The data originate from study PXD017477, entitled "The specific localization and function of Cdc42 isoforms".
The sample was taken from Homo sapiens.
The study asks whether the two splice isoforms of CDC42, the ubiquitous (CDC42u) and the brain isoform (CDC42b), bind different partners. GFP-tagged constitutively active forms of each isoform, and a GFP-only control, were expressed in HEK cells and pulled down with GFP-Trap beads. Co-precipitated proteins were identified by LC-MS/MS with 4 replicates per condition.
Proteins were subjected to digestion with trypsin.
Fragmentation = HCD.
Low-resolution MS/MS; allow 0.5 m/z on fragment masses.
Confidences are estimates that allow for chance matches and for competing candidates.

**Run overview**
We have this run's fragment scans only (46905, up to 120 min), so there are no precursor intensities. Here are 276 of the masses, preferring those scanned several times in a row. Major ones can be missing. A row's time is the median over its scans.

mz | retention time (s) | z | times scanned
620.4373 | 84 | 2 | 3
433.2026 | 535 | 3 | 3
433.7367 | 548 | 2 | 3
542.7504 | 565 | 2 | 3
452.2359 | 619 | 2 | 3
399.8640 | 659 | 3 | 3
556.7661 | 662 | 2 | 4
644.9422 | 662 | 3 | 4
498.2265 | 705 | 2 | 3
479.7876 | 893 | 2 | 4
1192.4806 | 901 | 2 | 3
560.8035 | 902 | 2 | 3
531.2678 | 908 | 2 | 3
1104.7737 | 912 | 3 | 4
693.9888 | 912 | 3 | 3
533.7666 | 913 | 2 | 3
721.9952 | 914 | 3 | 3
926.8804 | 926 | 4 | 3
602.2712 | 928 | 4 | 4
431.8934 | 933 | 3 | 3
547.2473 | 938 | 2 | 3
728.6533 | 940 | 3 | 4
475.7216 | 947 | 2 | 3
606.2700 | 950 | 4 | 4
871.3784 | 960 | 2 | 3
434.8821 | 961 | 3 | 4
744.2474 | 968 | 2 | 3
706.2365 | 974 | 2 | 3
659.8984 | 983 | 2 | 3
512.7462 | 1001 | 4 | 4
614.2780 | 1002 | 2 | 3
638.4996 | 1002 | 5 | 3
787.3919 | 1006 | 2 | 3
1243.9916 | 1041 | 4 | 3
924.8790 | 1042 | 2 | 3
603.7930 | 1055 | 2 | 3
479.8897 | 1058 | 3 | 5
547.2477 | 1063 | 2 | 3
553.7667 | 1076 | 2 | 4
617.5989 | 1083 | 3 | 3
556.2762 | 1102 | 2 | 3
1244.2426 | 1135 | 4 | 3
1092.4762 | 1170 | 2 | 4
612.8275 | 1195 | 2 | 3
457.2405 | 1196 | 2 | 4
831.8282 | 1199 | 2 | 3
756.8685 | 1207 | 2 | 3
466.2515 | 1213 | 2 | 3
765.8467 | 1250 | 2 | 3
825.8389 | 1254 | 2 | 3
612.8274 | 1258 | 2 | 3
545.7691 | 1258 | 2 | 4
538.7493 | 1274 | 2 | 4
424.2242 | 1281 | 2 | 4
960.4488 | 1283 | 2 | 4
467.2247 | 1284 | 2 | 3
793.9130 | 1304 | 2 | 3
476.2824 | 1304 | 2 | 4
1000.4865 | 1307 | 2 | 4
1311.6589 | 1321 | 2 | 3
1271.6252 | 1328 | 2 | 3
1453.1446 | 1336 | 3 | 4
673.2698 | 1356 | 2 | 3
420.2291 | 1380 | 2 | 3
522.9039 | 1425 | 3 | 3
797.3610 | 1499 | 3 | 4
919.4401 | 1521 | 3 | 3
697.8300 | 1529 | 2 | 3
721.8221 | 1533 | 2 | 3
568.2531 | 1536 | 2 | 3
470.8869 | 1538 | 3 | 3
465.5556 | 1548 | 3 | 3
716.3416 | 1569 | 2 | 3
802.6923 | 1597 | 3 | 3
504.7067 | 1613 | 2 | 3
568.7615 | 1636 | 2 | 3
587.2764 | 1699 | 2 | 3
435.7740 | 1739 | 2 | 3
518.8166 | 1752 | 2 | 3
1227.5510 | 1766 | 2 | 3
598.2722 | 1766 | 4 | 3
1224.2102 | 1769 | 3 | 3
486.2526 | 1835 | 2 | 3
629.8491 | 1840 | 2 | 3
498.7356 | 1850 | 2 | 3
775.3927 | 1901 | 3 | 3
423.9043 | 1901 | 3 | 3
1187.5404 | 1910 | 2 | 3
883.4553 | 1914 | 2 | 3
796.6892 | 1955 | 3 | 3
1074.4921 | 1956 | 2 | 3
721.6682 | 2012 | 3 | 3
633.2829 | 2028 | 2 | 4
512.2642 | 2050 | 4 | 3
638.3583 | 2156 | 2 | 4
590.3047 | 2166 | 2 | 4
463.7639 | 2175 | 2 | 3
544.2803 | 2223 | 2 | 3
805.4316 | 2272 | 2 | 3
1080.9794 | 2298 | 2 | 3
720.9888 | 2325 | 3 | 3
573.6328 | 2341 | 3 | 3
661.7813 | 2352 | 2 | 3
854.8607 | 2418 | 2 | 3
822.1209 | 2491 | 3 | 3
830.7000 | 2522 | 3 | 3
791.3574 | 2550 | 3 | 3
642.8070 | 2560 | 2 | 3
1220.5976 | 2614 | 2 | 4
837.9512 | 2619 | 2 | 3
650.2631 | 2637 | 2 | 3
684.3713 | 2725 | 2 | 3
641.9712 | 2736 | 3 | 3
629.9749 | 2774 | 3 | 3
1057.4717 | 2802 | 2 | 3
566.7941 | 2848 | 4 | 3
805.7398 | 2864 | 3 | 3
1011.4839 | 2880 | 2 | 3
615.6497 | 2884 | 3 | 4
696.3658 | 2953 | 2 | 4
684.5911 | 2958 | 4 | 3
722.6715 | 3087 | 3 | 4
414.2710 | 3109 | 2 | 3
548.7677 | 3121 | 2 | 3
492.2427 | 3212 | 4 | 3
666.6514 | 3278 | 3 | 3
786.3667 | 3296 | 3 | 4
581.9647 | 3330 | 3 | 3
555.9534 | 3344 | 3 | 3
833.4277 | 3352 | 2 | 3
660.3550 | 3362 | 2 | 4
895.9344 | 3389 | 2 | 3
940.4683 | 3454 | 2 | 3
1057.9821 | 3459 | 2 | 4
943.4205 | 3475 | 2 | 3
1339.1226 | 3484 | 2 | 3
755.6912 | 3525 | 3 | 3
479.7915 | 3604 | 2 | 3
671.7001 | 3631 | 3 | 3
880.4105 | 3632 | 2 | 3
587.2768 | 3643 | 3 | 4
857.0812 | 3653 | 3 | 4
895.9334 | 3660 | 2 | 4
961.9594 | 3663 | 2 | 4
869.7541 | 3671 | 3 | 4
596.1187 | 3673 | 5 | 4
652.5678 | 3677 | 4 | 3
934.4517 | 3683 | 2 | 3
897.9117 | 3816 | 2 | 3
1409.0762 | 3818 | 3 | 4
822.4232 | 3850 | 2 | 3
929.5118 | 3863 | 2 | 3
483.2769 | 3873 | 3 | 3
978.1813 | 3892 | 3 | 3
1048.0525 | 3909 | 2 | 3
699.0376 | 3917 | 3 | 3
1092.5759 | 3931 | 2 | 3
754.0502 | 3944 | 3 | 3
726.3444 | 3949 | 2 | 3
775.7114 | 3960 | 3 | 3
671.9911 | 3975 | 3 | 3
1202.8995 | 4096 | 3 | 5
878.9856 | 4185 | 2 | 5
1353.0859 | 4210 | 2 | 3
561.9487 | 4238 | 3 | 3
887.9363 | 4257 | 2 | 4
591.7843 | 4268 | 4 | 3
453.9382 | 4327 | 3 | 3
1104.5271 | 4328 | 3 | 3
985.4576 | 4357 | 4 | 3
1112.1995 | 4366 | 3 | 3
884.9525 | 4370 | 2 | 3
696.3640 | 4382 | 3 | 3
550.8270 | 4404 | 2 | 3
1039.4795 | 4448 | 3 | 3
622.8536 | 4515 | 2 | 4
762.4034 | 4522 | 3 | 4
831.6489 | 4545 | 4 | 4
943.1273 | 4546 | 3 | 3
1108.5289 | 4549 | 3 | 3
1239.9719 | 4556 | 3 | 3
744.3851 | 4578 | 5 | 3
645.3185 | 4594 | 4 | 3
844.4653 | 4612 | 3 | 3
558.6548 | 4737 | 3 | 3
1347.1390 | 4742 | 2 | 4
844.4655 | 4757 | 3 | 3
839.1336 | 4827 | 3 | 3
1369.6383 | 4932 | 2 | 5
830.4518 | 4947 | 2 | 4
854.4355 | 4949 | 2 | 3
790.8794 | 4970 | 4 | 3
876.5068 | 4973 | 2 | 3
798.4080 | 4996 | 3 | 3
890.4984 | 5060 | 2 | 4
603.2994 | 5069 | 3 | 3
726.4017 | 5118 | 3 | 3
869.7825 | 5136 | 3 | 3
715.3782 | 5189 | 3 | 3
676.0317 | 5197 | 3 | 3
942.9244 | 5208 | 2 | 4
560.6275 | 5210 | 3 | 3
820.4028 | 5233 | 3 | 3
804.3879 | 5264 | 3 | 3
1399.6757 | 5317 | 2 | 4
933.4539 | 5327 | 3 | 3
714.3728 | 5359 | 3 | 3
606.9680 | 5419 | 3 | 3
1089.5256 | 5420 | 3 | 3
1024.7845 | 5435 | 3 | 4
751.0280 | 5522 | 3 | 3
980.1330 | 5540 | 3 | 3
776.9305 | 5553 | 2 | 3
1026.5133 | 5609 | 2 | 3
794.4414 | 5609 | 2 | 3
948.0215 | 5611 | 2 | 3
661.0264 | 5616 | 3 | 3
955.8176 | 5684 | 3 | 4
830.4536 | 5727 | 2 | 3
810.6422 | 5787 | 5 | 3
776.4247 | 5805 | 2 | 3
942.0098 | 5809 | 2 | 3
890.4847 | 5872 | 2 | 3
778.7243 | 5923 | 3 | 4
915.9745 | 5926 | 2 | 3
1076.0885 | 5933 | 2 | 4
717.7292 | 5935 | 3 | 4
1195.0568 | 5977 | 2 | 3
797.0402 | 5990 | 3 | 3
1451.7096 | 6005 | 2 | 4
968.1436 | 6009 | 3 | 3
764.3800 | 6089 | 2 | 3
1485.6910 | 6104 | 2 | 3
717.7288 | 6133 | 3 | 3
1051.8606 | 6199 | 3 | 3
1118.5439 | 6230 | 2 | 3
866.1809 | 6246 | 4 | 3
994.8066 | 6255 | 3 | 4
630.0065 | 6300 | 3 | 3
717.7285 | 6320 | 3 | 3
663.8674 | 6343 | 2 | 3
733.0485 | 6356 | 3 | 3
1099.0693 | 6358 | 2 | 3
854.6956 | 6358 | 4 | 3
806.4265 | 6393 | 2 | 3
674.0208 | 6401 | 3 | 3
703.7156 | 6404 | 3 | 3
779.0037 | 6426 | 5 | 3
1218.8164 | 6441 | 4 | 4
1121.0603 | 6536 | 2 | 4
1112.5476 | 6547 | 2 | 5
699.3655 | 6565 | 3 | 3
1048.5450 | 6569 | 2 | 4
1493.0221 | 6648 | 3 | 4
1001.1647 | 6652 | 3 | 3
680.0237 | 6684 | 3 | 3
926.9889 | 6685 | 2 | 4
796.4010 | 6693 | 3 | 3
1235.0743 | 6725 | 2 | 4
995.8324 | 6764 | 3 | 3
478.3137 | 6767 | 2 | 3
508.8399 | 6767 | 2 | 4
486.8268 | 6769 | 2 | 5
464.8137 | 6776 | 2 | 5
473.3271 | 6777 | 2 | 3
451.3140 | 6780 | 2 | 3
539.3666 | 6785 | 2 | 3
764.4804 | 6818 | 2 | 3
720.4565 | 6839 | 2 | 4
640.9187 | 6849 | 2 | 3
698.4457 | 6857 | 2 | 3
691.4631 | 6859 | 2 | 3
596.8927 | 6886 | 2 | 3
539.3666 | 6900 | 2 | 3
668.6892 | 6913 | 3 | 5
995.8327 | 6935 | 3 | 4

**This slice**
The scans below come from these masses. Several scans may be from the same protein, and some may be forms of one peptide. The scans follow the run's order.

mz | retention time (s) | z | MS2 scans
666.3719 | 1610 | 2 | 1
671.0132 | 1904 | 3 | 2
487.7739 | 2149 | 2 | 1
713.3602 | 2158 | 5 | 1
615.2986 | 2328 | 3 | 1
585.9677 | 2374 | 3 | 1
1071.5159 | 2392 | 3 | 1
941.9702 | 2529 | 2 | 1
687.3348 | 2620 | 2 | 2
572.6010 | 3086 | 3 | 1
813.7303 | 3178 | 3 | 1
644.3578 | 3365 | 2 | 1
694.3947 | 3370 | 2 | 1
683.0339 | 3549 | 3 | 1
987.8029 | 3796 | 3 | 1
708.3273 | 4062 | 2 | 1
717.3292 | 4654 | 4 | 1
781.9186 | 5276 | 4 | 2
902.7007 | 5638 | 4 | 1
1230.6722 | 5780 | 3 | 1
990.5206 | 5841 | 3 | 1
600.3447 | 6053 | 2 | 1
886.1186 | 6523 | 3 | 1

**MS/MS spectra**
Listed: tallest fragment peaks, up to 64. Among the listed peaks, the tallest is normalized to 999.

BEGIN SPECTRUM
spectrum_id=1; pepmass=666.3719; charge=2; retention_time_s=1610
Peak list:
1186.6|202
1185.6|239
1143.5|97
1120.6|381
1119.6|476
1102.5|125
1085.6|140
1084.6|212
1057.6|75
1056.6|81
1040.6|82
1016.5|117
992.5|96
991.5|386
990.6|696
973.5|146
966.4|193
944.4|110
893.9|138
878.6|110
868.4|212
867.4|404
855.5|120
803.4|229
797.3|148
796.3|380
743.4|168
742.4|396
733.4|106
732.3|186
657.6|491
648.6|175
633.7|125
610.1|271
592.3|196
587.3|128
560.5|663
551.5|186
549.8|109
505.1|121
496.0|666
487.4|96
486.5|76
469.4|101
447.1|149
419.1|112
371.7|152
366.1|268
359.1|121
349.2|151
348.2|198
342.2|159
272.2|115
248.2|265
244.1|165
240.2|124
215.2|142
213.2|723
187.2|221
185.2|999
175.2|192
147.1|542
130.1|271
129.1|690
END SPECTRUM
Ions assigned:
mz,ion
147.1,y1 +K
248.2,y2 +T
349.2,y3 +T
990.6,y9
496.0,y9++
1119.6,y10 +E
560.5,y10++
610.1,y11++ +V
213.2,b2 +LV
342.2,b3 +E
1084.6,b10
1185.6,b11 +T
129.1,y1-H2O
973.5,y9-NH3
966.4,b9-NH3
185.2,a2
1056.6,a10
657.6,parent-H2O++
991.5,y9 isotope
1085.6,b10 isotope
1120.6,y10 isotope
1186.6,b11 isotope
Rank 1: LVEPLRATCTTK
ID confidence: highly likely
Next best: none close
Protein: Cullin-associated NEDD8-dissociated protein 1 (CAND1, Q86VP6)

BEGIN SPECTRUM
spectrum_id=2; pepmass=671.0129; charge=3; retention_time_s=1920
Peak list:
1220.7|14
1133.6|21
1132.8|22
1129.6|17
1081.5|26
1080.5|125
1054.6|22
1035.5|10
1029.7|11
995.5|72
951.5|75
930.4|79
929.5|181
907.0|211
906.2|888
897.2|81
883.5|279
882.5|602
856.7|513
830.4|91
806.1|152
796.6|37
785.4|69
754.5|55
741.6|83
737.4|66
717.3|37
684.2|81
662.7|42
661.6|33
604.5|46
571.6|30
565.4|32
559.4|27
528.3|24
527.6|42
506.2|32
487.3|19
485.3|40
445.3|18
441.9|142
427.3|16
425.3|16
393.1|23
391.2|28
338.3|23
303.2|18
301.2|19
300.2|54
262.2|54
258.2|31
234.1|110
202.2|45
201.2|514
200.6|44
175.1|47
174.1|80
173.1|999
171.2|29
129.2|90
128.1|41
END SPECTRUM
Ions assigned:
mz,ion
303.2,y2 +RK
559.4,y4 +QQ
785.4,y6 +PE
882.5,y7 +P
441.9,y7++
995.5,y8 +L
1132.8,y9 +H
684.2,y11++ +FS
741.6,y12++ +D
806.1,y13++ +E
856.7,y14++ +T
906.2,y15++ +V
201.2,b2 +TV
300.2,b3 +V
1129.6,b10
662.7,b12++ +PP
129.2,y1-H2O
897.2,y15-H2O++
173.1,a2
883.5,y7 isotope
Rank 1: TVVTEDFSHLPPEQQRK
ID confidence: almost certain
Next best: none close
Protein: Cdc42-interacting protein 4 (TRIP10, Q15642)

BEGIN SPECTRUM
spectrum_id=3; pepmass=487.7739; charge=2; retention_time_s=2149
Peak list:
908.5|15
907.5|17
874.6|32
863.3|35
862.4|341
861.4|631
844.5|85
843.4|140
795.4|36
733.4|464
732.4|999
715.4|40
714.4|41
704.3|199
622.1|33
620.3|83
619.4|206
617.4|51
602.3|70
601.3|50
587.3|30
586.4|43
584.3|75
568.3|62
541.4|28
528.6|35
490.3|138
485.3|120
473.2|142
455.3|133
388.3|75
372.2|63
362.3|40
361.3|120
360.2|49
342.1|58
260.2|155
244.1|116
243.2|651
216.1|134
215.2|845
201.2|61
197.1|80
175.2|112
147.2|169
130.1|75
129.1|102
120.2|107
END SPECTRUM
Ions assigned:
mz,ion
147.2,y1 +K
260.2,y2 +I
361.3,y3 +T
490.3,y4 +E
619.4,y5 +E
732.4,y6 +L
861.4,y7 +E
243.2,b2 +IE
485.3,b4 +LE
129.1,y1-H2O
473.2,y4-NH3
601.3,y5-H2O
602.3,y5-NH3
714.4,y6-H2O
843.4,y7-H2O
215.2,a2
586.4,a5
362.3,y3 isotope
620.3,y5 isotope
733.4,y6 isotope
862.4,y7 isotope
Rank 1: IELEETIK
ID confidence: almost certain
Next best: none close
Protein: NADH dehydrogenase [ubiquinone] 1 alpha subcomplex subunit 6 (NDUFA6, P56556)

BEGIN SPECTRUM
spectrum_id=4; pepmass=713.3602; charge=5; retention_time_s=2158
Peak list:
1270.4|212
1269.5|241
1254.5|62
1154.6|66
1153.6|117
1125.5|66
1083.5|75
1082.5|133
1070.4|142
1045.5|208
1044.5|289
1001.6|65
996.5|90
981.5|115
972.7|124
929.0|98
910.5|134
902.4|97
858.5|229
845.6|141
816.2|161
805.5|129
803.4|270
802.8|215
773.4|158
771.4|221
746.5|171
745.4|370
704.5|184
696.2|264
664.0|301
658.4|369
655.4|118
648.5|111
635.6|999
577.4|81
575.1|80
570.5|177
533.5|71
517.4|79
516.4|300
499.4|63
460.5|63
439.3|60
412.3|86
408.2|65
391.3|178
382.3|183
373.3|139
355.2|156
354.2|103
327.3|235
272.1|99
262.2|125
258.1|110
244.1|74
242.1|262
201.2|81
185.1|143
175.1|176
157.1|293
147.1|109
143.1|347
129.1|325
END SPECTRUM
Ions assigned:
mz,ion
175.1,y1 +R
577.4,y4 +QHH
648.5,y5 +A
745.4,y6 +P
373.3,y6++
1001.6,y8 +QQ
816.2,y13++
929.0,y15++ +IL
805.5,y20+++
1070.4,y30+++
185.1,b2 +SP
242.1,b3 +G
355.2,b4 +L
412.3,b5 +G
655.4,b8 +GGE
910.5,b20++
996.5,b30+++
327.3,a4
972.7,y16++ or b29+++
746.5,y6 isotope
Rank 1: SPGLGGGEGGSHGVIQ[Deamidated]DLSILHQHVQQQPAQHHR
ID confidence: about even
Next best: SPGLGGGEGGSHGVIQDLSILHQHVQQQPAQHHR isolated at M+1 [less likely]; SPGLGGGEGGSHGVIQDLSILHQHVQ[Deamidated]QQPAQHHR [less likely]; SPGLGGGEGGSHGVIQDLSILHQ[Deamidated]HVQQQPAQHHR [less likely]
Protein: Zinc finger protein 281 (ZNF281, Q9Y2X9)

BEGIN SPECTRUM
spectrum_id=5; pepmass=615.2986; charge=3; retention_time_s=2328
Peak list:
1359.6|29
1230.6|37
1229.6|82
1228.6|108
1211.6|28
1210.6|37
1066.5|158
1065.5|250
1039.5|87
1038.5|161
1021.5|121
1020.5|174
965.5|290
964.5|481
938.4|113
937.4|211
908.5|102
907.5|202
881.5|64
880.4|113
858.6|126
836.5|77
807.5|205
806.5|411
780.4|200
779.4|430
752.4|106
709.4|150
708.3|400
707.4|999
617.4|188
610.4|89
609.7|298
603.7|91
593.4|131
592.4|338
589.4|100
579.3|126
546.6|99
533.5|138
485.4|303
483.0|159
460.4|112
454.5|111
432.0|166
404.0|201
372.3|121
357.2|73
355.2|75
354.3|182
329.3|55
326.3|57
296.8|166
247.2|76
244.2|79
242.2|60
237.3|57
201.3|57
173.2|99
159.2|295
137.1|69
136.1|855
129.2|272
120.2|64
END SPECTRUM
Ions assigned:
mz,ion
592.4,y4
296.8,y4++
707.4,y5 +D
806.5,y6 +V
404.0,y6++
907.5,y7 +T
454.5,y7++
964.5,y8 +G
483.0,y8++
1065.5,y9 +T
533.5,y9++
1228.6,y10 +Y
1359.6,y11 +M
858.6,y15++
372.3,b4
485.4,b5 +I
779.4,b7 +MY
880.4,b8 +T
937.4,b9 +G
1038.5,b10 +T
1210.6,y10-H2O
460.4,b9-H2O++
1020.5,b10-H2O
129.2,y1-H2O or b3++
354.3,y5++ or b4-H2O
609.7,parent-H2O+++
136.1,immonium Y
159.2,immonium W
593.4,y4 isotope
708.3,y5 isotope
780.4,b7 isotope
807.5,y6 isotope
881.5,b8 isotope
908.5,y7 isotope
938.4,b9 isotope
965.5,y8 isotope
1021.5,b10-H2O isotope
1039.5,b10 isotope
1066.5,y9 isotope
1229.6,y10 isotope
Rank 1: KGADIMYTGTVDCWRK
ID confidence: highly likely
Next best: none close
Protein: ADP/ATP translocase 3 (SLC25A6, P12236) (or a close relative)

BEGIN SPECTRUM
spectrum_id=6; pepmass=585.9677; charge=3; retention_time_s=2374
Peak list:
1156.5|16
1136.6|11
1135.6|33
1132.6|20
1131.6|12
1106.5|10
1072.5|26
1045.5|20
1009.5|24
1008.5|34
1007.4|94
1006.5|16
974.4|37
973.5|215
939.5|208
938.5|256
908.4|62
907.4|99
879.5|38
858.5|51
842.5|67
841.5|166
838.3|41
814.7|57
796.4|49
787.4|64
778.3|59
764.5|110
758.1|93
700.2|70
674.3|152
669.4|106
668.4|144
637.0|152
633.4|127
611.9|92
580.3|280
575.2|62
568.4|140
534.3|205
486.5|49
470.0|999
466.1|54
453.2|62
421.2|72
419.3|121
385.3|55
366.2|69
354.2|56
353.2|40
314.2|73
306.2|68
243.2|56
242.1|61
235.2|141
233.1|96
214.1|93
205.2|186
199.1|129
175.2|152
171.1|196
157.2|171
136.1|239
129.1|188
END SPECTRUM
Ions assigned:
mz,ion
175.2,y1 +R
306.2,y2 +M
419.3,y3 +I
534.3,y4 +D
633.4,y5 +V
764.5,y6 +M
1007.4,y8 +DQ
1135.6,y9 +K
568.4,y9++
637.0,y10++ +H
758.1,y12++ +EL
814.7,y13++ +L
242.1,b2 +QL
611.9,b10++
157.2,y1-H2O
353.2,b3-H2O
354.2,b3-NH3
214.1,a2
580.3,parent-H2O+++
1008.5,y8 isotope
1136.6,y9 isotope
Rank 1: QLELHKDQMVDIMR
ID confidence: almost certain
Next best: none close
Protein: Serine-protein kinase ATM (ATM, Q13315)

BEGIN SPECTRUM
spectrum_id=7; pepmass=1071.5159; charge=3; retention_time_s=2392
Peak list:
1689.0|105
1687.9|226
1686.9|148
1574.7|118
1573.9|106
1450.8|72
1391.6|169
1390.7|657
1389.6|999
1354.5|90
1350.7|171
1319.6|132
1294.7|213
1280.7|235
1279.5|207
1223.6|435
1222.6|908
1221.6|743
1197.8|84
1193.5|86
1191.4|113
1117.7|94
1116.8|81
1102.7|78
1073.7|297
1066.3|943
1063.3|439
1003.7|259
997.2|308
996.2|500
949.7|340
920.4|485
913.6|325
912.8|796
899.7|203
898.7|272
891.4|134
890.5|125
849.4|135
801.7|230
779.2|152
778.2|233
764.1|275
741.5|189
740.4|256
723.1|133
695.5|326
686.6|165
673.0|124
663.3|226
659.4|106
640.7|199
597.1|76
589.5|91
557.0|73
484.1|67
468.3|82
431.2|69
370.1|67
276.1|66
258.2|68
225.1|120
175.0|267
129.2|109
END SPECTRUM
Ions assigned:
mz,ion
175.0,y1 +R
663.3,y5
778.2,y6 +D
1191.4,y10
1389.6,y12 +PT
695.5,y12++
764.1,y13++ +H
589.5,b5
723.1,b12++
1686.9,b14 +EL
912.8,b15++ +H
779.2,y6 isotope
1390.7,y12 isotope
Rank 1: ALYLQQRPEDETELHPTLNADDQECKR
ID confidence: highly likely
Next best: none close
Protein: Serine-protein kinase ATM (ATM, Q13315)

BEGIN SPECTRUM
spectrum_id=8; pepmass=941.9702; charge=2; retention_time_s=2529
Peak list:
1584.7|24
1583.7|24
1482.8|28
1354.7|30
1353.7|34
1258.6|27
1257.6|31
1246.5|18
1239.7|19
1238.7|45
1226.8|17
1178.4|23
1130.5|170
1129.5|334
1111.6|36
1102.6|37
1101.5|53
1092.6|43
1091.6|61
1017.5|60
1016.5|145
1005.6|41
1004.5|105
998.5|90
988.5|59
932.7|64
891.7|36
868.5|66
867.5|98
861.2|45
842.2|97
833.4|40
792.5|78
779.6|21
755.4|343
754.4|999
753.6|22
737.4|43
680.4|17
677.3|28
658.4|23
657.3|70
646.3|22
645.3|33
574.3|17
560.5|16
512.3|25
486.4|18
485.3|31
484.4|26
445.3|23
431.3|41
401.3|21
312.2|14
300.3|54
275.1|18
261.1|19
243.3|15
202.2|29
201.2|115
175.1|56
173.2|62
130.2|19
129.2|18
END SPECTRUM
Compared with scan 2, the neutral mass is about 128.09 Da lighter. Shared peaks include that scan's b2, b3 and b10. Moved by the same mass: that scan's y2 to 175.1 (y1 here), y4 to 431.3 (y3 here), y6 to 657.3 (y5 here), y7 to 754.4 (y6 here), y8 to 867.5 (y7 here).
Ions assigned:
mz,ion
175.1,y1 +R
431.3,y3 +QQ
657.3,y5 +PE
754.4,y6 +P
867.5,y7 +L
1004.5,y8 +H
1091.6,y9 +S
1238.7,y10 +F
1353.7,y11 +D
677.3,y11++
1482.8,y12 +E
1583.7,y13 +T
842.2,y14++ +V
891.7,y15++ +V
201.2,b2 +TV
300.3,b3 +V
401.3,b4 +T
645.3,b6 +ED
1016.5,b9 +FSH
1129.5,b10 +L
737.4,y6-NH3
512.3,b5-H2O
998.5,b9-H2O
1111.6,b10-H2O
173.2,a2
988.5,a9
1101.5,a10
658.4,y5 isotope
755.4,y6 isotope
868.5,y7 isotope
1005.6,y8 isotope
1017.5,b9 isotope
1092.6,y9 isotope
1130.5,b10 isotope
1239.7,y10 isotope
1354.7,y11 isotope
1584.7,y13 isotope
Rank 1: TVVTEDFSHLPPEQQR
ID confidence: almost certain
Next best: none close
Protein: Cdc42-interacting protein 4 (TRIP10, Q15642)

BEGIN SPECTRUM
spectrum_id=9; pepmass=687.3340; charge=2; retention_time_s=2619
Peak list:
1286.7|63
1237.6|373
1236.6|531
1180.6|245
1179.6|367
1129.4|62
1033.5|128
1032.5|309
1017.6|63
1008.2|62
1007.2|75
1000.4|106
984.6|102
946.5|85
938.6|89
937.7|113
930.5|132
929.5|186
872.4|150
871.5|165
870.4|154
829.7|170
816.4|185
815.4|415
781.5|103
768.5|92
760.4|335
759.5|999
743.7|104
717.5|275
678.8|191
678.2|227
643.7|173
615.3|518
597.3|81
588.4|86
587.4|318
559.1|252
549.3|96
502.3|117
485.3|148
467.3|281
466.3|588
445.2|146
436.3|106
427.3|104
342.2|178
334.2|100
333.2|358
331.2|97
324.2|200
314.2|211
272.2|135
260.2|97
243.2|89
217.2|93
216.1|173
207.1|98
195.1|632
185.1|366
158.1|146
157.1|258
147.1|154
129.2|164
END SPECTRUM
Ions assigned:
mz,ion
333.2,y3 +TGR
549.3,y5 +TD
759.5,y7 +PI
929.5,y9 +GI
1032.5,y10 +C
1179.6,y11 +F
1236.6,y12 +G
195.1,b2 +HG
342.2,b3 +F
445.2,b4 +C
502.3,b5 +G
615.3,b6 +I
157.1,y1-H2O
324.2,b3-H2O
597.3,b6-H2O
314.2,a3
678.2,parent-H2O++
760.4,y7 isotope
930.5,y9 isotope
1033.5,y10 isotope
1180.6,y11 isotope
1237.6,y12 isotope
Rank 1: HGFCGIPITDTGR
ID confidence: highly likely
Next best: none close
Protein: Inosine-5'-monophosphate dehydrogenase 2 (IMPDH2, P12268)

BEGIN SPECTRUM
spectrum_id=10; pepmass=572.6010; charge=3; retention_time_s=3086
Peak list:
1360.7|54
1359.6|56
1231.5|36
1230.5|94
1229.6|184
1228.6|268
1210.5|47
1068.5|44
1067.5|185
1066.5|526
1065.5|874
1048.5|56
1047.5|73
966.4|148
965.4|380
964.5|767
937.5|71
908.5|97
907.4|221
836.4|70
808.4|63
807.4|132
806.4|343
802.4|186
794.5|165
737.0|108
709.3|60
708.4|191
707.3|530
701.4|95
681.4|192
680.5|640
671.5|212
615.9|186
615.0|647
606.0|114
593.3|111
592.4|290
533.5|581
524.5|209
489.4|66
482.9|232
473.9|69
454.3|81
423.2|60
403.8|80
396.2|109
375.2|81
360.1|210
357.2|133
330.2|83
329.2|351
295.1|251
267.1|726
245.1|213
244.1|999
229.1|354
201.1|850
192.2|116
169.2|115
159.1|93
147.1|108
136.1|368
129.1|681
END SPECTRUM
Relative to scan 5, the neutral mass is about 128.09 Da lighter. The peaks in common include that scan's y7, y7++, y8, y8++, y9, y9++, y10 and y11. Shifted by that mass, divided by the ion's charge: that scan's b4 to 244.1 (b3 here), b5 to 357.2 (b4 here), y15++ to 794.5 (y13++ here).
Ions assigned:
mz,ion
147.1,y1 +K
489.4,y3 +WR
592.4,y4 +C
707.3,y5 +D
806.4,y6 +V
403.8,y6++
907.4,y7 +T
454.3,y7++
964.5,y8 +G
482.9,y8++
1065.5,y9 +T
533.5,y9++
1228.6,y10 +Y
615.0,y10++
1359.6,y11 +M
680.5,y11++
737.0,y12++ +I
794.5,y13++ +D
129.1,b2 +GA
244.1,b3 +D
357.2,b4 +I
473.9,y8-H2O++
1047.5,y9-H2O
1210.5,y10-H2O
671.5,y11-H2O++
396.2,b8-H2O++
329.2,a4
136.1,immonium Y
159.1,immonium W
593.3,y4 isotope
708.4,y5 isotope
807.4,y6 isotope
908.5,y7 isotope
965.4,y8 isotope
1066.5,y9 isotope
1229.6,y10 isotope
1360.7,y11 isotope
Rank 1: GADIMYTGTVDCWRK
ID confidence: highly likely
Next best: none close
Protein: ADP/ATP translocase 3 (SLC25A6, P12236) (or a close relative)

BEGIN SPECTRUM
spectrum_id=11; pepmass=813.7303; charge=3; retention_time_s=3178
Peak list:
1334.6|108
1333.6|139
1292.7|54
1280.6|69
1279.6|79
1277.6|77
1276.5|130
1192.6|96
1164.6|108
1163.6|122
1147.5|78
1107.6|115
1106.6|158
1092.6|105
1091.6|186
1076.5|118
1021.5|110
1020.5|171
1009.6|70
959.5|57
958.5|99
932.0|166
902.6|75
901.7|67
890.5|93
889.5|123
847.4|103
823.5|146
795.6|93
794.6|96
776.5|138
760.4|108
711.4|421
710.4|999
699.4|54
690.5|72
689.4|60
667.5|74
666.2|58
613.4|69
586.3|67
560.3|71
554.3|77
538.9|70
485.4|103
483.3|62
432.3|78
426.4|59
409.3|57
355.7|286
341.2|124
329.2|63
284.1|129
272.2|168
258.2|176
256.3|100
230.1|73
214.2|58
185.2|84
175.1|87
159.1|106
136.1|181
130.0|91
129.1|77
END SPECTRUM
Ions assigned:
mz,ion
175.1,y1 +R
272.2,y2 +P
409.3,y3 +H
613.4,y5 +GF
710.4,y6 +P
355.7,y6++
823.5,y7 +L
1009.6,y8 +W
1106.6,y9 +P
1163.6,y10 +G
1292.7,y11 +E
1020.5,y19++
1091.6,y21++ +AA
258.2,b2 +AW
329.2,b3 +A
666.2,b6 +AEH
426.4,b9++ +GAG
1076.5,b11 +PQ
538.9,b11++
1147.5,b12 +A
1276.5,b13 +E
1333.6,b14 +G
667.5,b14++
230.1,a2
159.1,immonium W
711.4,y6 isotope
1107.6,y9 isotope
1164.6,y10 isotope
1277.6,b13 isotope
1334.6,b14 isotope
Rank 1: AWAAEHGAGPQAEGPWLPGFHPR
ID confidence: almost certain
Next best: none close
Protein: Probable tRNA (uracil-O(2)-)-methyltransferase (TRMT44, Q8IYL2)

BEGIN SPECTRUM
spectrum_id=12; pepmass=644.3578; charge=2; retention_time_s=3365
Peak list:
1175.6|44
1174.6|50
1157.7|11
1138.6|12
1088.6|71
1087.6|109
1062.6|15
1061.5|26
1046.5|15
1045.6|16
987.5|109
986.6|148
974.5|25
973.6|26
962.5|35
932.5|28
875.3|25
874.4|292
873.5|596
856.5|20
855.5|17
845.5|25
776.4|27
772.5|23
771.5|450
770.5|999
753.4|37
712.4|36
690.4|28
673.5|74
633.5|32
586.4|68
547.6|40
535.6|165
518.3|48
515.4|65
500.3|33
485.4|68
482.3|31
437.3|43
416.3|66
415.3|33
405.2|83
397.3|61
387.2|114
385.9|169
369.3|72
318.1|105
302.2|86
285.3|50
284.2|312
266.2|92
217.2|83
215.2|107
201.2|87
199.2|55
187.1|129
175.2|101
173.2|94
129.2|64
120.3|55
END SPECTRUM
Ions assigned:
mz,ion
175.2,y1 +R
416.3,y3 +LQ
515.4,y4 +V
586.4,y5 +A
673.5,y6 +S
770.5,y7 +P
385.9,y7++
873.5,y8 +C
437.3,y8++
986.6,y9 +L
1087.6,y10 +T
1174.6,y11 +S
201.2,b2 +LS
302.2,b3 +T
415.3,b4 +L
518.3,b5 +C
753.4,y7-NH3
856.5,y8-NH3
535.6,y10-H2O++
1157.7,y11-NH3
284.2,b3-H2O
397.3,b4-H2O
500.3,b5-H2O
173.2,a2
387.2,a4
771.5,y7 isotope
874.4,y8 isotope
987.5,y9 isotope
1088.6,y10 isotope
1175.6,y11 isotope
Rank 1: LSTLCPSAVLQR
ID confidence: highly likely
Next best: none close
Protein: Cullin-associated NEDD8-dissociated protein 1 (CAND1, Q86VP6)

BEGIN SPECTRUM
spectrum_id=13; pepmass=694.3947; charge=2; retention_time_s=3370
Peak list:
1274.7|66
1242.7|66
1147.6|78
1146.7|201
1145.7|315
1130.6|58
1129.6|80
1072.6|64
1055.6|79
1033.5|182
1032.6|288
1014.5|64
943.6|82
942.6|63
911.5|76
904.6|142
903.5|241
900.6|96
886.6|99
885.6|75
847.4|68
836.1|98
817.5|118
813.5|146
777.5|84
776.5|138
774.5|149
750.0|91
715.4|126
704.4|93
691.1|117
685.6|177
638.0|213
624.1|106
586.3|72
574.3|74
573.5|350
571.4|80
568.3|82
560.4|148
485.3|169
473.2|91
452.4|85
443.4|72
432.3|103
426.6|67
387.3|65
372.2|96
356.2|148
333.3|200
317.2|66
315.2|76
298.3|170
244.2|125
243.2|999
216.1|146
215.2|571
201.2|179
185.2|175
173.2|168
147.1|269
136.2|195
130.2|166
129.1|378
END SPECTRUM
Compared with scan 3, the neutral mass is about 413.24 Da heavier. Recurring here: that scan's b2, b4 and y1. Moved by the same mass: scan 3's y3 to 774.5 (y6 here), y4 to 903.5 (y7 here), y5 to 1032.6 (y8 here), y6 to 1145.7 (y9 here), y7 to 1274.7 (y10 here).
Ions assigned:
mz,ion
147.1,y1 +K
333.3,y2 +W
432.3,y3 +V
560.4,y4 +K
774.5,y6 +TI
903.5,y7 +E
452.4,y7++
1032.6,y8 +E
1145.7,y9 +L
573.5,y9++
1274.7,y10 +E
638.0,y10++
243.2,b2 +IE
356.2,b3 +L
485.3,b4 +E
715.4,b6 +ET
1055.6,b9 +IKV
129.1,y1-H2O
315.2,y2-H2O
885.6,y7-H2O
886.6,y7-NH3
443.4,y7-H2O++
1014.5,y8-H2O
215.2,a2
586.3,a5
685.6,parent-H2O++
904.6,y7 isotope
1033.5,y8 isotope
1146.7,y9 isotope
Rank 1: IELEETIKVWK
ID confidence: almost certain
Next best: none close
Protein: NADH dehydrogenase [ubiquinone] 1 alpha subcomplex subunit 6 (NDUFA6, P56556)

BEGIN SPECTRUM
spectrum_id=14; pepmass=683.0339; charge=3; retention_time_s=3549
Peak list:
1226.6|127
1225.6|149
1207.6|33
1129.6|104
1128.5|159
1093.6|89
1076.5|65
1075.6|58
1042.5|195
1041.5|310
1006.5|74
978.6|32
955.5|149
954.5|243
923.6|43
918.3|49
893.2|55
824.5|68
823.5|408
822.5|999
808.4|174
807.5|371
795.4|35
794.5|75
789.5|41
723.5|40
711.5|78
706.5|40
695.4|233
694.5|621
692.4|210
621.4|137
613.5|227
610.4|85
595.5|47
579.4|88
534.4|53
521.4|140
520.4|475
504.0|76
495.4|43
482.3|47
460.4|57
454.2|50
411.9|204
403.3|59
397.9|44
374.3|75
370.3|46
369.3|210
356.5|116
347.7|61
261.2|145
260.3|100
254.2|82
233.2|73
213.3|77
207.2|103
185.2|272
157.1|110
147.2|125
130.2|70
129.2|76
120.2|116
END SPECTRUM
Ions assigned:
mz,ion
147.2,y1 +K
260.3,y2 +I
520.4,y4 +PY
621.4,y5 +T
692.4,y6 +A
807.5,y7 +D
954.5,y8 +F
1041.5,y9 +S
1128.5,y10 +S
1225.6,y11 +P
613.5,y11++
918.3,y16++
213.3,b2 +VI
369.3,b3 +R
579.4,b5 +PL
694.5,b6 +D
347.7,b6++
822.5,b7 +Q
411.9,b7++
460.4,b8++ +P
1006.5,b9 +S
504.0,b9++
1093.6,b10 +S
129.2,y1-H2O
789.5,y7-H2O
1075.6,b10-H2O
794.5,a7
185.2,b3++ or a2
120.2,immonium F
370.3,b3 isotope
695.4,b6 isotope
808.4,y7 isotope
823.5,b7 isotope
955.5,y8 isotope
1042.5,y9 isotope
1129.6,y10 isotope
1226.6,y11 isotope
Rank 1: VIRPLDQPSSFDATPYIK
ID confidence: almost certain
Next best: none close
Protein: Cullin-associated NEDD8-dissociated protein 1 (CAND1, Q86VP6)

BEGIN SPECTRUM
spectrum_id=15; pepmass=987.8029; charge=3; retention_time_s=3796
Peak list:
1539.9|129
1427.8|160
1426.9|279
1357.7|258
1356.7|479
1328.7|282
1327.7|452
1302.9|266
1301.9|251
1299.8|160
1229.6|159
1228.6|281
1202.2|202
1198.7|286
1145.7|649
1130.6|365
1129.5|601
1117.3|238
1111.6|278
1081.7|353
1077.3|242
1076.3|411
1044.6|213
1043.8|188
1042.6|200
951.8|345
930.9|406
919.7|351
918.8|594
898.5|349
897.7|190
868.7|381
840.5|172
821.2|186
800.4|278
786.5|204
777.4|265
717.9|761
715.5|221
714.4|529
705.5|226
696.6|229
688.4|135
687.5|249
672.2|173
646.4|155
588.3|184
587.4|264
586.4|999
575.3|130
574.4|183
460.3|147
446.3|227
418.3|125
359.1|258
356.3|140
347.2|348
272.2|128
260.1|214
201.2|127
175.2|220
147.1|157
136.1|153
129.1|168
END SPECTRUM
Ions assigned:
mz,ion
147.1,y1 +K
260.1,y2 +L
460.3,y4 +SI
646.4,y6 +GE
840.5,y8 +GH
1042.6,y10 +TT
1129.5,y11 +S
1228.6,y12 +V
1299.8,y13 +A
1356.7,y14 +G
1081.7,y22++
1117.3,y23++ +A
1145.7,y24++ +G
1202.2,y25++ +L
868.7,y27+++ +PC
897.7,y28+++ +S
272.2,b3 +VGD
359.1,b4 +S
672.2,b7 +PCL
800.4,b9 +GA
356.3,y3-NH3
1111.6,y11-H2O
951.8,b21-H2O++
129.1,a2 or y1-H2O
136.1,immonium Y
1130.6,y11 isotope
1229.6,y12 isotope
1357.7,y14 isotope
Rank 1: VGDSPCLGAGGYADNDIGAVSTTGHGESILK
ID confidence: highly likely
Next best: none close
Protein: Isoaspartyl peptidase/L-asparaginase (ASRGL1, Q7L266)

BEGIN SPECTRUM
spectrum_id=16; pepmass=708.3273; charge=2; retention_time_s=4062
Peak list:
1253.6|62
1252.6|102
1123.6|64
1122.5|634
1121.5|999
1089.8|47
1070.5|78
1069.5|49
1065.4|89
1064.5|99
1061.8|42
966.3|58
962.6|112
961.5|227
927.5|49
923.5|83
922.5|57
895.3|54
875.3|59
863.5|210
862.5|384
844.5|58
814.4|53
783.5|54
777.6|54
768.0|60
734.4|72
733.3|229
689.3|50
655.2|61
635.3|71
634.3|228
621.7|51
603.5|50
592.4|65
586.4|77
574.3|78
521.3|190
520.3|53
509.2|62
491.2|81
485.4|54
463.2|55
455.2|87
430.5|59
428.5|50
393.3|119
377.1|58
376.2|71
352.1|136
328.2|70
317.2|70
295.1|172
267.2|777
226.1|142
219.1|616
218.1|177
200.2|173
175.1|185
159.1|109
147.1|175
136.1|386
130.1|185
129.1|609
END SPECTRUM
Ions assigned:
mz,ion
175.1,y1 +R
393.3,y3 +SM
521.3,y4 +Q
634.3,y5 +L
733.3,y6 +V
862.5,y7 +E
961.5,y8 +V
1064.5,y9 +C
1121.5,y10 +G
1252.6,y11 +M
295.1,b2 +YM
352.1,b3 +G
455.2,b4 +C
895.3,b8
376.2,y3-NH3
844.5,y7-H2O
267.2,a2
655.2,a6
635.3,y5 isotope
734.4,y6 isotope
863.5,y7 isotope
962.6,y8 isotope
1122.5,y10 isotope
1253.6,y11 isotope
Rank 1: YMGCVEVLQSMR
ID confidence: highly likely
Next best: none close
Protein: SHC-transforming protein 1 (SHC1, P29353) (or a close relative)

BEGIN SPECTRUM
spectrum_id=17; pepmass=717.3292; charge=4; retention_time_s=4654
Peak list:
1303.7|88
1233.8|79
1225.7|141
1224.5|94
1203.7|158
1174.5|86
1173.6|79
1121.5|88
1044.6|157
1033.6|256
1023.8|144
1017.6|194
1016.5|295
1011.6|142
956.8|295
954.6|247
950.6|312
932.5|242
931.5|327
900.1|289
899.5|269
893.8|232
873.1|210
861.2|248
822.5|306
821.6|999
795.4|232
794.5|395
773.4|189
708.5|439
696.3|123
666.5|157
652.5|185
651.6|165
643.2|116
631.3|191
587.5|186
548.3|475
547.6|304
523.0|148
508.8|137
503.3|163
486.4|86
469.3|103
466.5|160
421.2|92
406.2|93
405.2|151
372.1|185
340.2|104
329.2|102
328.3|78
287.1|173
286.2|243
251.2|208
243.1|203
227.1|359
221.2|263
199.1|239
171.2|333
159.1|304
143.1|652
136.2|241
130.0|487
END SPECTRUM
Ions assigned:
mz,ion
503.3,y4
631.3,y5 +Q
794.5,y6 +Y
931.5,y7 +H
466.5,y7++
1044.6,y8 +L
523.0,y8++
1173.6,y9 +E
587.5,y9++
708.5,y11++ +LE
821.6,y13++ +PE
548.3,y13+++
873.1,y14++ +C
1023.8,y16++ +DW
899.5,y21+++
171.2,b2 +GL
286.2,b3 +D
1121.5,b9
1224.5,b10 +C
486.4,y4-NH3
143.1,a2
773.4,y12++ or b13-H2O++
136.2,immonium Y
159.1,immonium W
795.4,y6 isotope
932.5,y7 isotope
Rank 1: GLDYENKDWCPELEELHYQAAWR isolated at M+1
ID confidence: highly likely
Next best: none close
Protein: Serine-protein kinase ATM (ATM, Q13315)

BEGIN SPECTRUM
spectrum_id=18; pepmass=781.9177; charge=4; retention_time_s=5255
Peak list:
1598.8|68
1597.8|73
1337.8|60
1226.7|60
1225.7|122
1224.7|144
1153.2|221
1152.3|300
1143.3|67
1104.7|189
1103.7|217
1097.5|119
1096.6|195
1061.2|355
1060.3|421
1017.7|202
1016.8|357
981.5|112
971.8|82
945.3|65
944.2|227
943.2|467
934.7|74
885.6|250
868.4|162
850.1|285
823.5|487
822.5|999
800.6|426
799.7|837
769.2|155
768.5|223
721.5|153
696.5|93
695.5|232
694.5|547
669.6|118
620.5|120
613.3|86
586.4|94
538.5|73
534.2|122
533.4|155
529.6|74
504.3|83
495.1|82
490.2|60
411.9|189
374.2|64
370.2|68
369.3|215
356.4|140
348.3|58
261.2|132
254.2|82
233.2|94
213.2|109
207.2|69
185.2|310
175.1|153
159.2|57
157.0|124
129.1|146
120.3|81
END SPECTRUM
Against scan 14, the neutral mass is about 1077.56 Da heavier. Shared peaks include scan 14's b2, b3, b6, b7 and b7++. Moved by the same mass, divided by the ion's charge: that scan's y1 to 1224.7 (y10 here), y2 to 1337.8 (y11 here), y4 to 1597.8 (y13 here), y11++ to 1152.3 (y20++ here).
Ions assigned:
mz,ion
175.1,y1 +R
620.5,y5
721.5,y6 +T
868.4,y7 +F
981.5,y8 +L
1096.6,y9 +D
1224.7,y10 +K
1337.8,y11 +I
1597.8,y13 +PY
799.7,y13++
533.4,y13+++
850.1,y14++ +T
943.2,y16++ +DA
1016.8,y17++ +F
1060.3,y18++ +S
1103.7,y19++ +S
1152.3,y20++ +P
768.5,y20+++
971.8,y25+++
213.2,b2 +VI
369.3,b3 +R
694.5,b6 +PLD
822.5,b7 +Q
411.9,b7++
157.0,y1-H2O
1143.3,y20-H2O++
185.2,a2
669.6,y11++ or b12-H2O++
885.6,y15++ or b16-H2O++
120.3,immonium F
370.2,b3 isotope
695.5,b6 isotope
823.5,b7 isotope
1097.5,y9 isotope
1225.7,y10 isotope
1598.8,y13 isotope
Rank 1: VIRPLDQPSSFDATPYIKDLFTCTIKR
ID confidence: highly likely
Next best: none close
Protein: Cullin-associated NEDD8-dissociated protein 1 (CAND1, Q86VP6)

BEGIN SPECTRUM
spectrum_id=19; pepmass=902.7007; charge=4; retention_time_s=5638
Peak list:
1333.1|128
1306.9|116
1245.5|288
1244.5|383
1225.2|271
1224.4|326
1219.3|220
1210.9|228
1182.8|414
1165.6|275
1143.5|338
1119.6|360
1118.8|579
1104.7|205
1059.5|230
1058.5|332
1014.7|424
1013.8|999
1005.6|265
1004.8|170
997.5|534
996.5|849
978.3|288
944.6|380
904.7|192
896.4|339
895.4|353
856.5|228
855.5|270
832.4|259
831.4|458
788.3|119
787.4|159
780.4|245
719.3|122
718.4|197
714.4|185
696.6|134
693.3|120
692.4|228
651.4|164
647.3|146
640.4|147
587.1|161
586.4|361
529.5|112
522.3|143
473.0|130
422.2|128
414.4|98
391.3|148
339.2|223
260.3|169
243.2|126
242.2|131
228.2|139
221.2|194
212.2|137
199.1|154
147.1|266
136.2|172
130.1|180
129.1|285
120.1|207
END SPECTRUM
Ions assigned: nothing assigned
Rank 1: none found

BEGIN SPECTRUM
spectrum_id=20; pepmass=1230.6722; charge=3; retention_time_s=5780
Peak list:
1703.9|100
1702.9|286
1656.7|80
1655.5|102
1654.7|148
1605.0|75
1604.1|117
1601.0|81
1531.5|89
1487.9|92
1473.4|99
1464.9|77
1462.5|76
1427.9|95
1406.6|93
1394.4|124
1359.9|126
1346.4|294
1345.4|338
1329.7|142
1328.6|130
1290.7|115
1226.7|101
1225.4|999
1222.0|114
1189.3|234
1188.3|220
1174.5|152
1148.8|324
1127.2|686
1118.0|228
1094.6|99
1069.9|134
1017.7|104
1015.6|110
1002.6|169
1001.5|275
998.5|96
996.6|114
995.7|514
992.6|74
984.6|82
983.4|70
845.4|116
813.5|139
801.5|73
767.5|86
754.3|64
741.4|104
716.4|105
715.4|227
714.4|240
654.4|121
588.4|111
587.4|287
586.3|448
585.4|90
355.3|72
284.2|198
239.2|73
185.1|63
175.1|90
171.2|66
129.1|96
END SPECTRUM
Ions assigned:
mz,ion
654.4,y5
767.5,y6 +L
1001.5,y8 +PH
1290.7,y22++
1394.4,y24++ +AH
1473.4,y26++ +SA
1604.1,y28++ +FN
1069.9,y28+++
1654.7,y29++ +T
171.2,b2 +VA
284.2,b3 +L
1345.4,b25++
1462.5,b27++ +PH
129.1,y1-H2O
983.4,y8-H2O
984.6,y8-NH3
1094.6,b11-NH3
355.3,a4
1002.6,y8 isotope
Rank 1: VALVTFNSAAHNKPSLIRDLLDTVLPHLYNETK
ID confidence: highly likely
Next best: none close
Protein: Cullin-associated NEDD8-dissociated protein 1 (CAND1, Q86VP6)

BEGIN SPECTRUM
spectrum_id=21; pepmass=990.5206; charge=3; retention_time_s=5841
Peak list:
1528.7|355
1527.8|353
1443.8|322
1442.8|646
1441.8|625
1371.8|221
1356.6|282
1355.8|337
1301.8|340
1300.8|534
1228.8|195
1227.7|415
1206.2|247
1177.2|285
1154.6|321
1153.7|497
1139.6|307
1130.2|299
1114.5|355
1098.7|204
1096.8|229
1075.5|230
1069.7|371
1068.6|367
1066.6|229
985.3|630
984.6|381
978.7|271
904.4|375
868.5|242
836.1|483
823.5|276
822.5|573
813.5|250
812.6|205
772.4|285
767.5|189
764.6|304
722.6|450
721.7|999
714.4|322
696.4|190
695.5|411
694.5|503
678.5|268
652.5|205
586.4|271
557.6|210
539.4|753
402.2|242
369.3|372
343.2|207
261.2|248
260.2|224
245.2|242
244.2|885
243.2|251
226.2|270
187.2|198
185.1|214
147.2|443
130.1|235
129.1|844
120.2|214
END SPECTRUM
Ions assigned:
mz,ion
147.2,y1 +K
260.2,y2 +I
1068.6,y9
1441.8,y12 +PYI
721.7,y12++
772.4,y13++ +T
1300.8,y23++
369.3,b3 +VIR
694.5,b6 +PLD
822.5,b7 +Q
1355.8,b12
678.5,b12++
1527.8,b14 +AT
764.6,b14++
836.1,b22+++
129.1,y1-H2O
243.2,y2-NH3
343.2,y3-H2O
1075.5,b10-H2O
185.1,a2 or b3++
984.6,parent-H2O+++
120.2,immonium F
823.5,b7 isotope
1356.6,b12 isotope
1442.8,y12 isotope
1528.7,b14 isotope
Rank 1: VIRPLDQPSSFDATPYIKDLFTCTIK isolated at M+1
ID confidence: highly likely
Next best: none close
Protein: Cullin-associated NEDD8-dissociated protein 1 (CAND1, Q86VP6)

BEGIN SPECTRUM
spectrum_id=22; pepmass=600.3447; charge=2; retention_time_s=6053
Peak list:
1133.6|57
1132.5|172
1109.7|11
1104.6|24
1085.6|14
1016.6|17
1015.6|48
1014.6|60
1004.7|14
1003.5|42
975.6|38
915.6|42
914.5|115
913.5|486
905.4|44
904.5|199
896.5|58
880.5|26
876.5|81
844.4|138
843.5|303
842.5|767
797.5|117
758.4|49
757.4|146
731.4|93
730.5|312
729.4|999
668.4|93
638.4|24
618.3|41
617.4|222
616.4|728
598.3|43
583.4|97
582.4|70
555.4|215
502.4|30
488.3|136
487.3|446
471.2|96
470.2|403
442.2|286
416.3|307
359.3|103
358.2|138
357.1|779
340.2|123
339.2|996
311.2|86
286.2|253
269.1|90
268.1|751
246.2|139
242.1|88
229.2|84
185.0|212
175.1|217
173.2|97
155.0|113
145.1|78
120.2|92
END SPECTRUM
Ions assigned:
mz,ion
583.4,y5
843.5,y7 +LF
914.5,y8 +A
286.2,b3 +GEV
357.1,b4 +A
896.5,y8-H2O
268.1,b3-H2O
339.2,b4-H2O
442.2,a5
470.2,y4 or b5
730.5,y6 or b7
120.2,immonium F
358.2,b4 isotope
844.4,y7 isotope
915.6,y8 isotope
Rank 1: GEVALFLVSHK
ID confidence: less likely
Next best: none close
Protein: Voltage-gated inwardly rectifying potassium channel KCNH3 (KCNH3, Q9ULD8), if the peptide is right

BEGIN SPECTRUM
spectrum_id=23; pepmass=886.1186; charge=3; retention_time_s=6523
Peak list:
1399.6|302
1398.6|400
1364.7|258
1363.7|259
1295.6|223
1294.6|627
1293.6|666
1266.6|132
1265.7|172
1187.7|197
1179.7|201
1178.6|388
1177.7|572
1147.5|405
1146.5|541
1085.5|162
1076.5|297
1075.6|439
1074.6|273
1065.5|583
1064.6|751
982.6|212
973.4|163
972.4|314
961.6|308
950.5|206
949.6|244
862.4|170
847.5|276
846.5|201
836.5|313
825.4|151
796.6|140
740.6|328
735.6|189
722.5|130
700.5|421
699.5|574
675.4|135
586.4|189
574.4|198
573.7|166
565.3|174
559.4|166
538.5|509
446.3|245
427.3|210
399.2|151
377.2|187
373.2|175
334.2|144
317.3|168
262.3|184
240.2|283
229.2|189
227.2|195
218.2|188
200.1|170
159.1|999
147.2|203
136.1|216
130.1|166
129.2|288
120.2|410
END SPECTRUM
Ions assigned:
mz,ion
147.2,y1 +K
218.2,y2 +A
317.3,y3 +V
446.3,y4 +E
559.4,y5 +L
722.5,y6 +Y
836.5,y7 +N
949.6,y8 +L
1064.6,y9 +D
1177.7,y10 +L
1363.7,y11 +W
586.4,b6
699.5,b7 +I
846.5,b8 +F
1075.6,b10 +ND
538.5,b10++
1146.5,b11 +A
573.7,b11++
1293.6,b12 +F
740.6,b13++ +W
200.1,y2-H2O
129.2,a1 or y1-H2O
120.2,immonium F
136.1,immonium Y
159.1,immonium W
1065.5,y9 isotope
1076.5,b10 isotope
1147.5,b11 isotope
1178.6,y10 isotope
1294.6,b12 isotope
1364.7,y11 isotope
Rank 1: RPSSGTIFNDAFWLDLNYLEVAK
ID confidence: almost certain
Next best: none close
Protein: Serine-protein kinase ATM (ATM, Q13315)

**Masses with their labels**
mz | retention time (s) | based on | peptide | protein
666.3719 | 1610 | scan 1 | LVEPLRATCTTK | CAND1
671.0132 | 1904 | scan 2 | TVVTEDFSHLPPEQQRK | TRIP10
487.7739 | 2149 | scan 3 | IELEETIK | NDUFA6
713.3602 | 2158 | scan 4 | SPGLGGGEGGSHGVIQ[Deamidated]DLSILHQHVQQQPAQHHR (modification uncertain) | ZNF281
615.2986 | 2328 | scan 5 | KGADIMYTGTVDCWRK | SLC25A6 (or a close relative)
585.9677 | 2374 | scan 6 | QLELHKDQMVDIMR | ATM
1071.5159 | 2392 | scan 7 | ALYLQQRPEDETELHPTLNADDQECKR | ATM
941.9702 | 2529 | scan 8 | TVVTEDFSHLPPEQQR | TRIP10
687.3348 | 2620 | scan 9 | HGFCGIPITDTGR | IMPDH2
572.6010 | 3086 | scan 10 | GADIMYTGTVDCWRK | SLC25A6 (or a close relative)
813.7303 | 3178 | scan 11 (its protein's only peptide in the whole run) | AWAAEHGAGPQAEGPWLPGFHPR | TRMT44 (rests on one peptide)
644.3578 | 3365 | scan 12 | LSTLCPSAVLQR | CAND1
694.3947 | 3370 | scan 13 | IELEETIKVWK | NDUFA6
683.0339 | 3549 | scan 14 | VIRPLDQPSSFDATPYIK | CAND1
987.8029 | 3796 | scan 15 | VGDSPCLGAGGYADNDIGAVSTTGHGESILK | ASRGL1
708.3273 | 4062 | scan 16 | YMGCVEVLQSMR | SHC1 (or a close relative)
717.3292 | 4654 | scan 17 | GLDYENKDWCPELEELHYQAAWR isolated at M+1 | ATM
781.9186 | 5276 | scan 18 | VIRPLDQPSSFDATPYIKDLFTCTIKR | CAND1
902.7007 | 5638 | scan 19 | no label | -
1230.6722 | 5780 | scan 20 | VALVTFNSAAHNKPSLIRDLLDTVLPHLYNETK | CAND1
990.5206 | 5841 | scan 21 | VIRPLDQPSSFDATPYIKDLFTCTIK isolated at M+1 | CAND1
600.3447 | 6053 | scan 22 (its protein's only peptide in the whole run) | GEVALFLVSHK (only a guess) | KCNH3, if the peptide is right (rests on one peptide)
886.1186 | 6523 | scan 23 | RPSSGTIFNDAFWLDLNYLEVAK | ATM

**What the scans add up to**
- Scans 1, 12, 14, 18, 20 and 21: 6 peptides of Cullin-associated NEDD8-dissociated protein 1 (CAND1, Q86VP6). These scans cover residues 549-575, 1025-1057, 1130-1141 and 1145-1156 of its 1230 residues.
- Scans 2 and 8: 2 peptides of Cdc42-interacting protein 4 (TRIP10, Q15642). These scans cover residues 385-401 of its 601 residues.
- Scans 3 and 13: 2 peptides of NADH dehydrogenase [ubiquinone] 1 alpha subcomplex subunit 6 (NDUFA6, P56556). These scans cover residues 88-98 of its 128 residues.
- Scans 5 and 10: 2 peptides of ADP/ATP translocase 3 (SLC25A6, P12236). These scans cover residues 245-260 of its 298 residues. Each could also come from a close relative.
- Scans 6, 7, 17 and 23: 4 peptides of Serine-protein kinase ATM (ATM, Q13315). These scans cover residues 1620-1633, 1921-1943, 2083-2105 and 2967-2993 of its 3056 residues.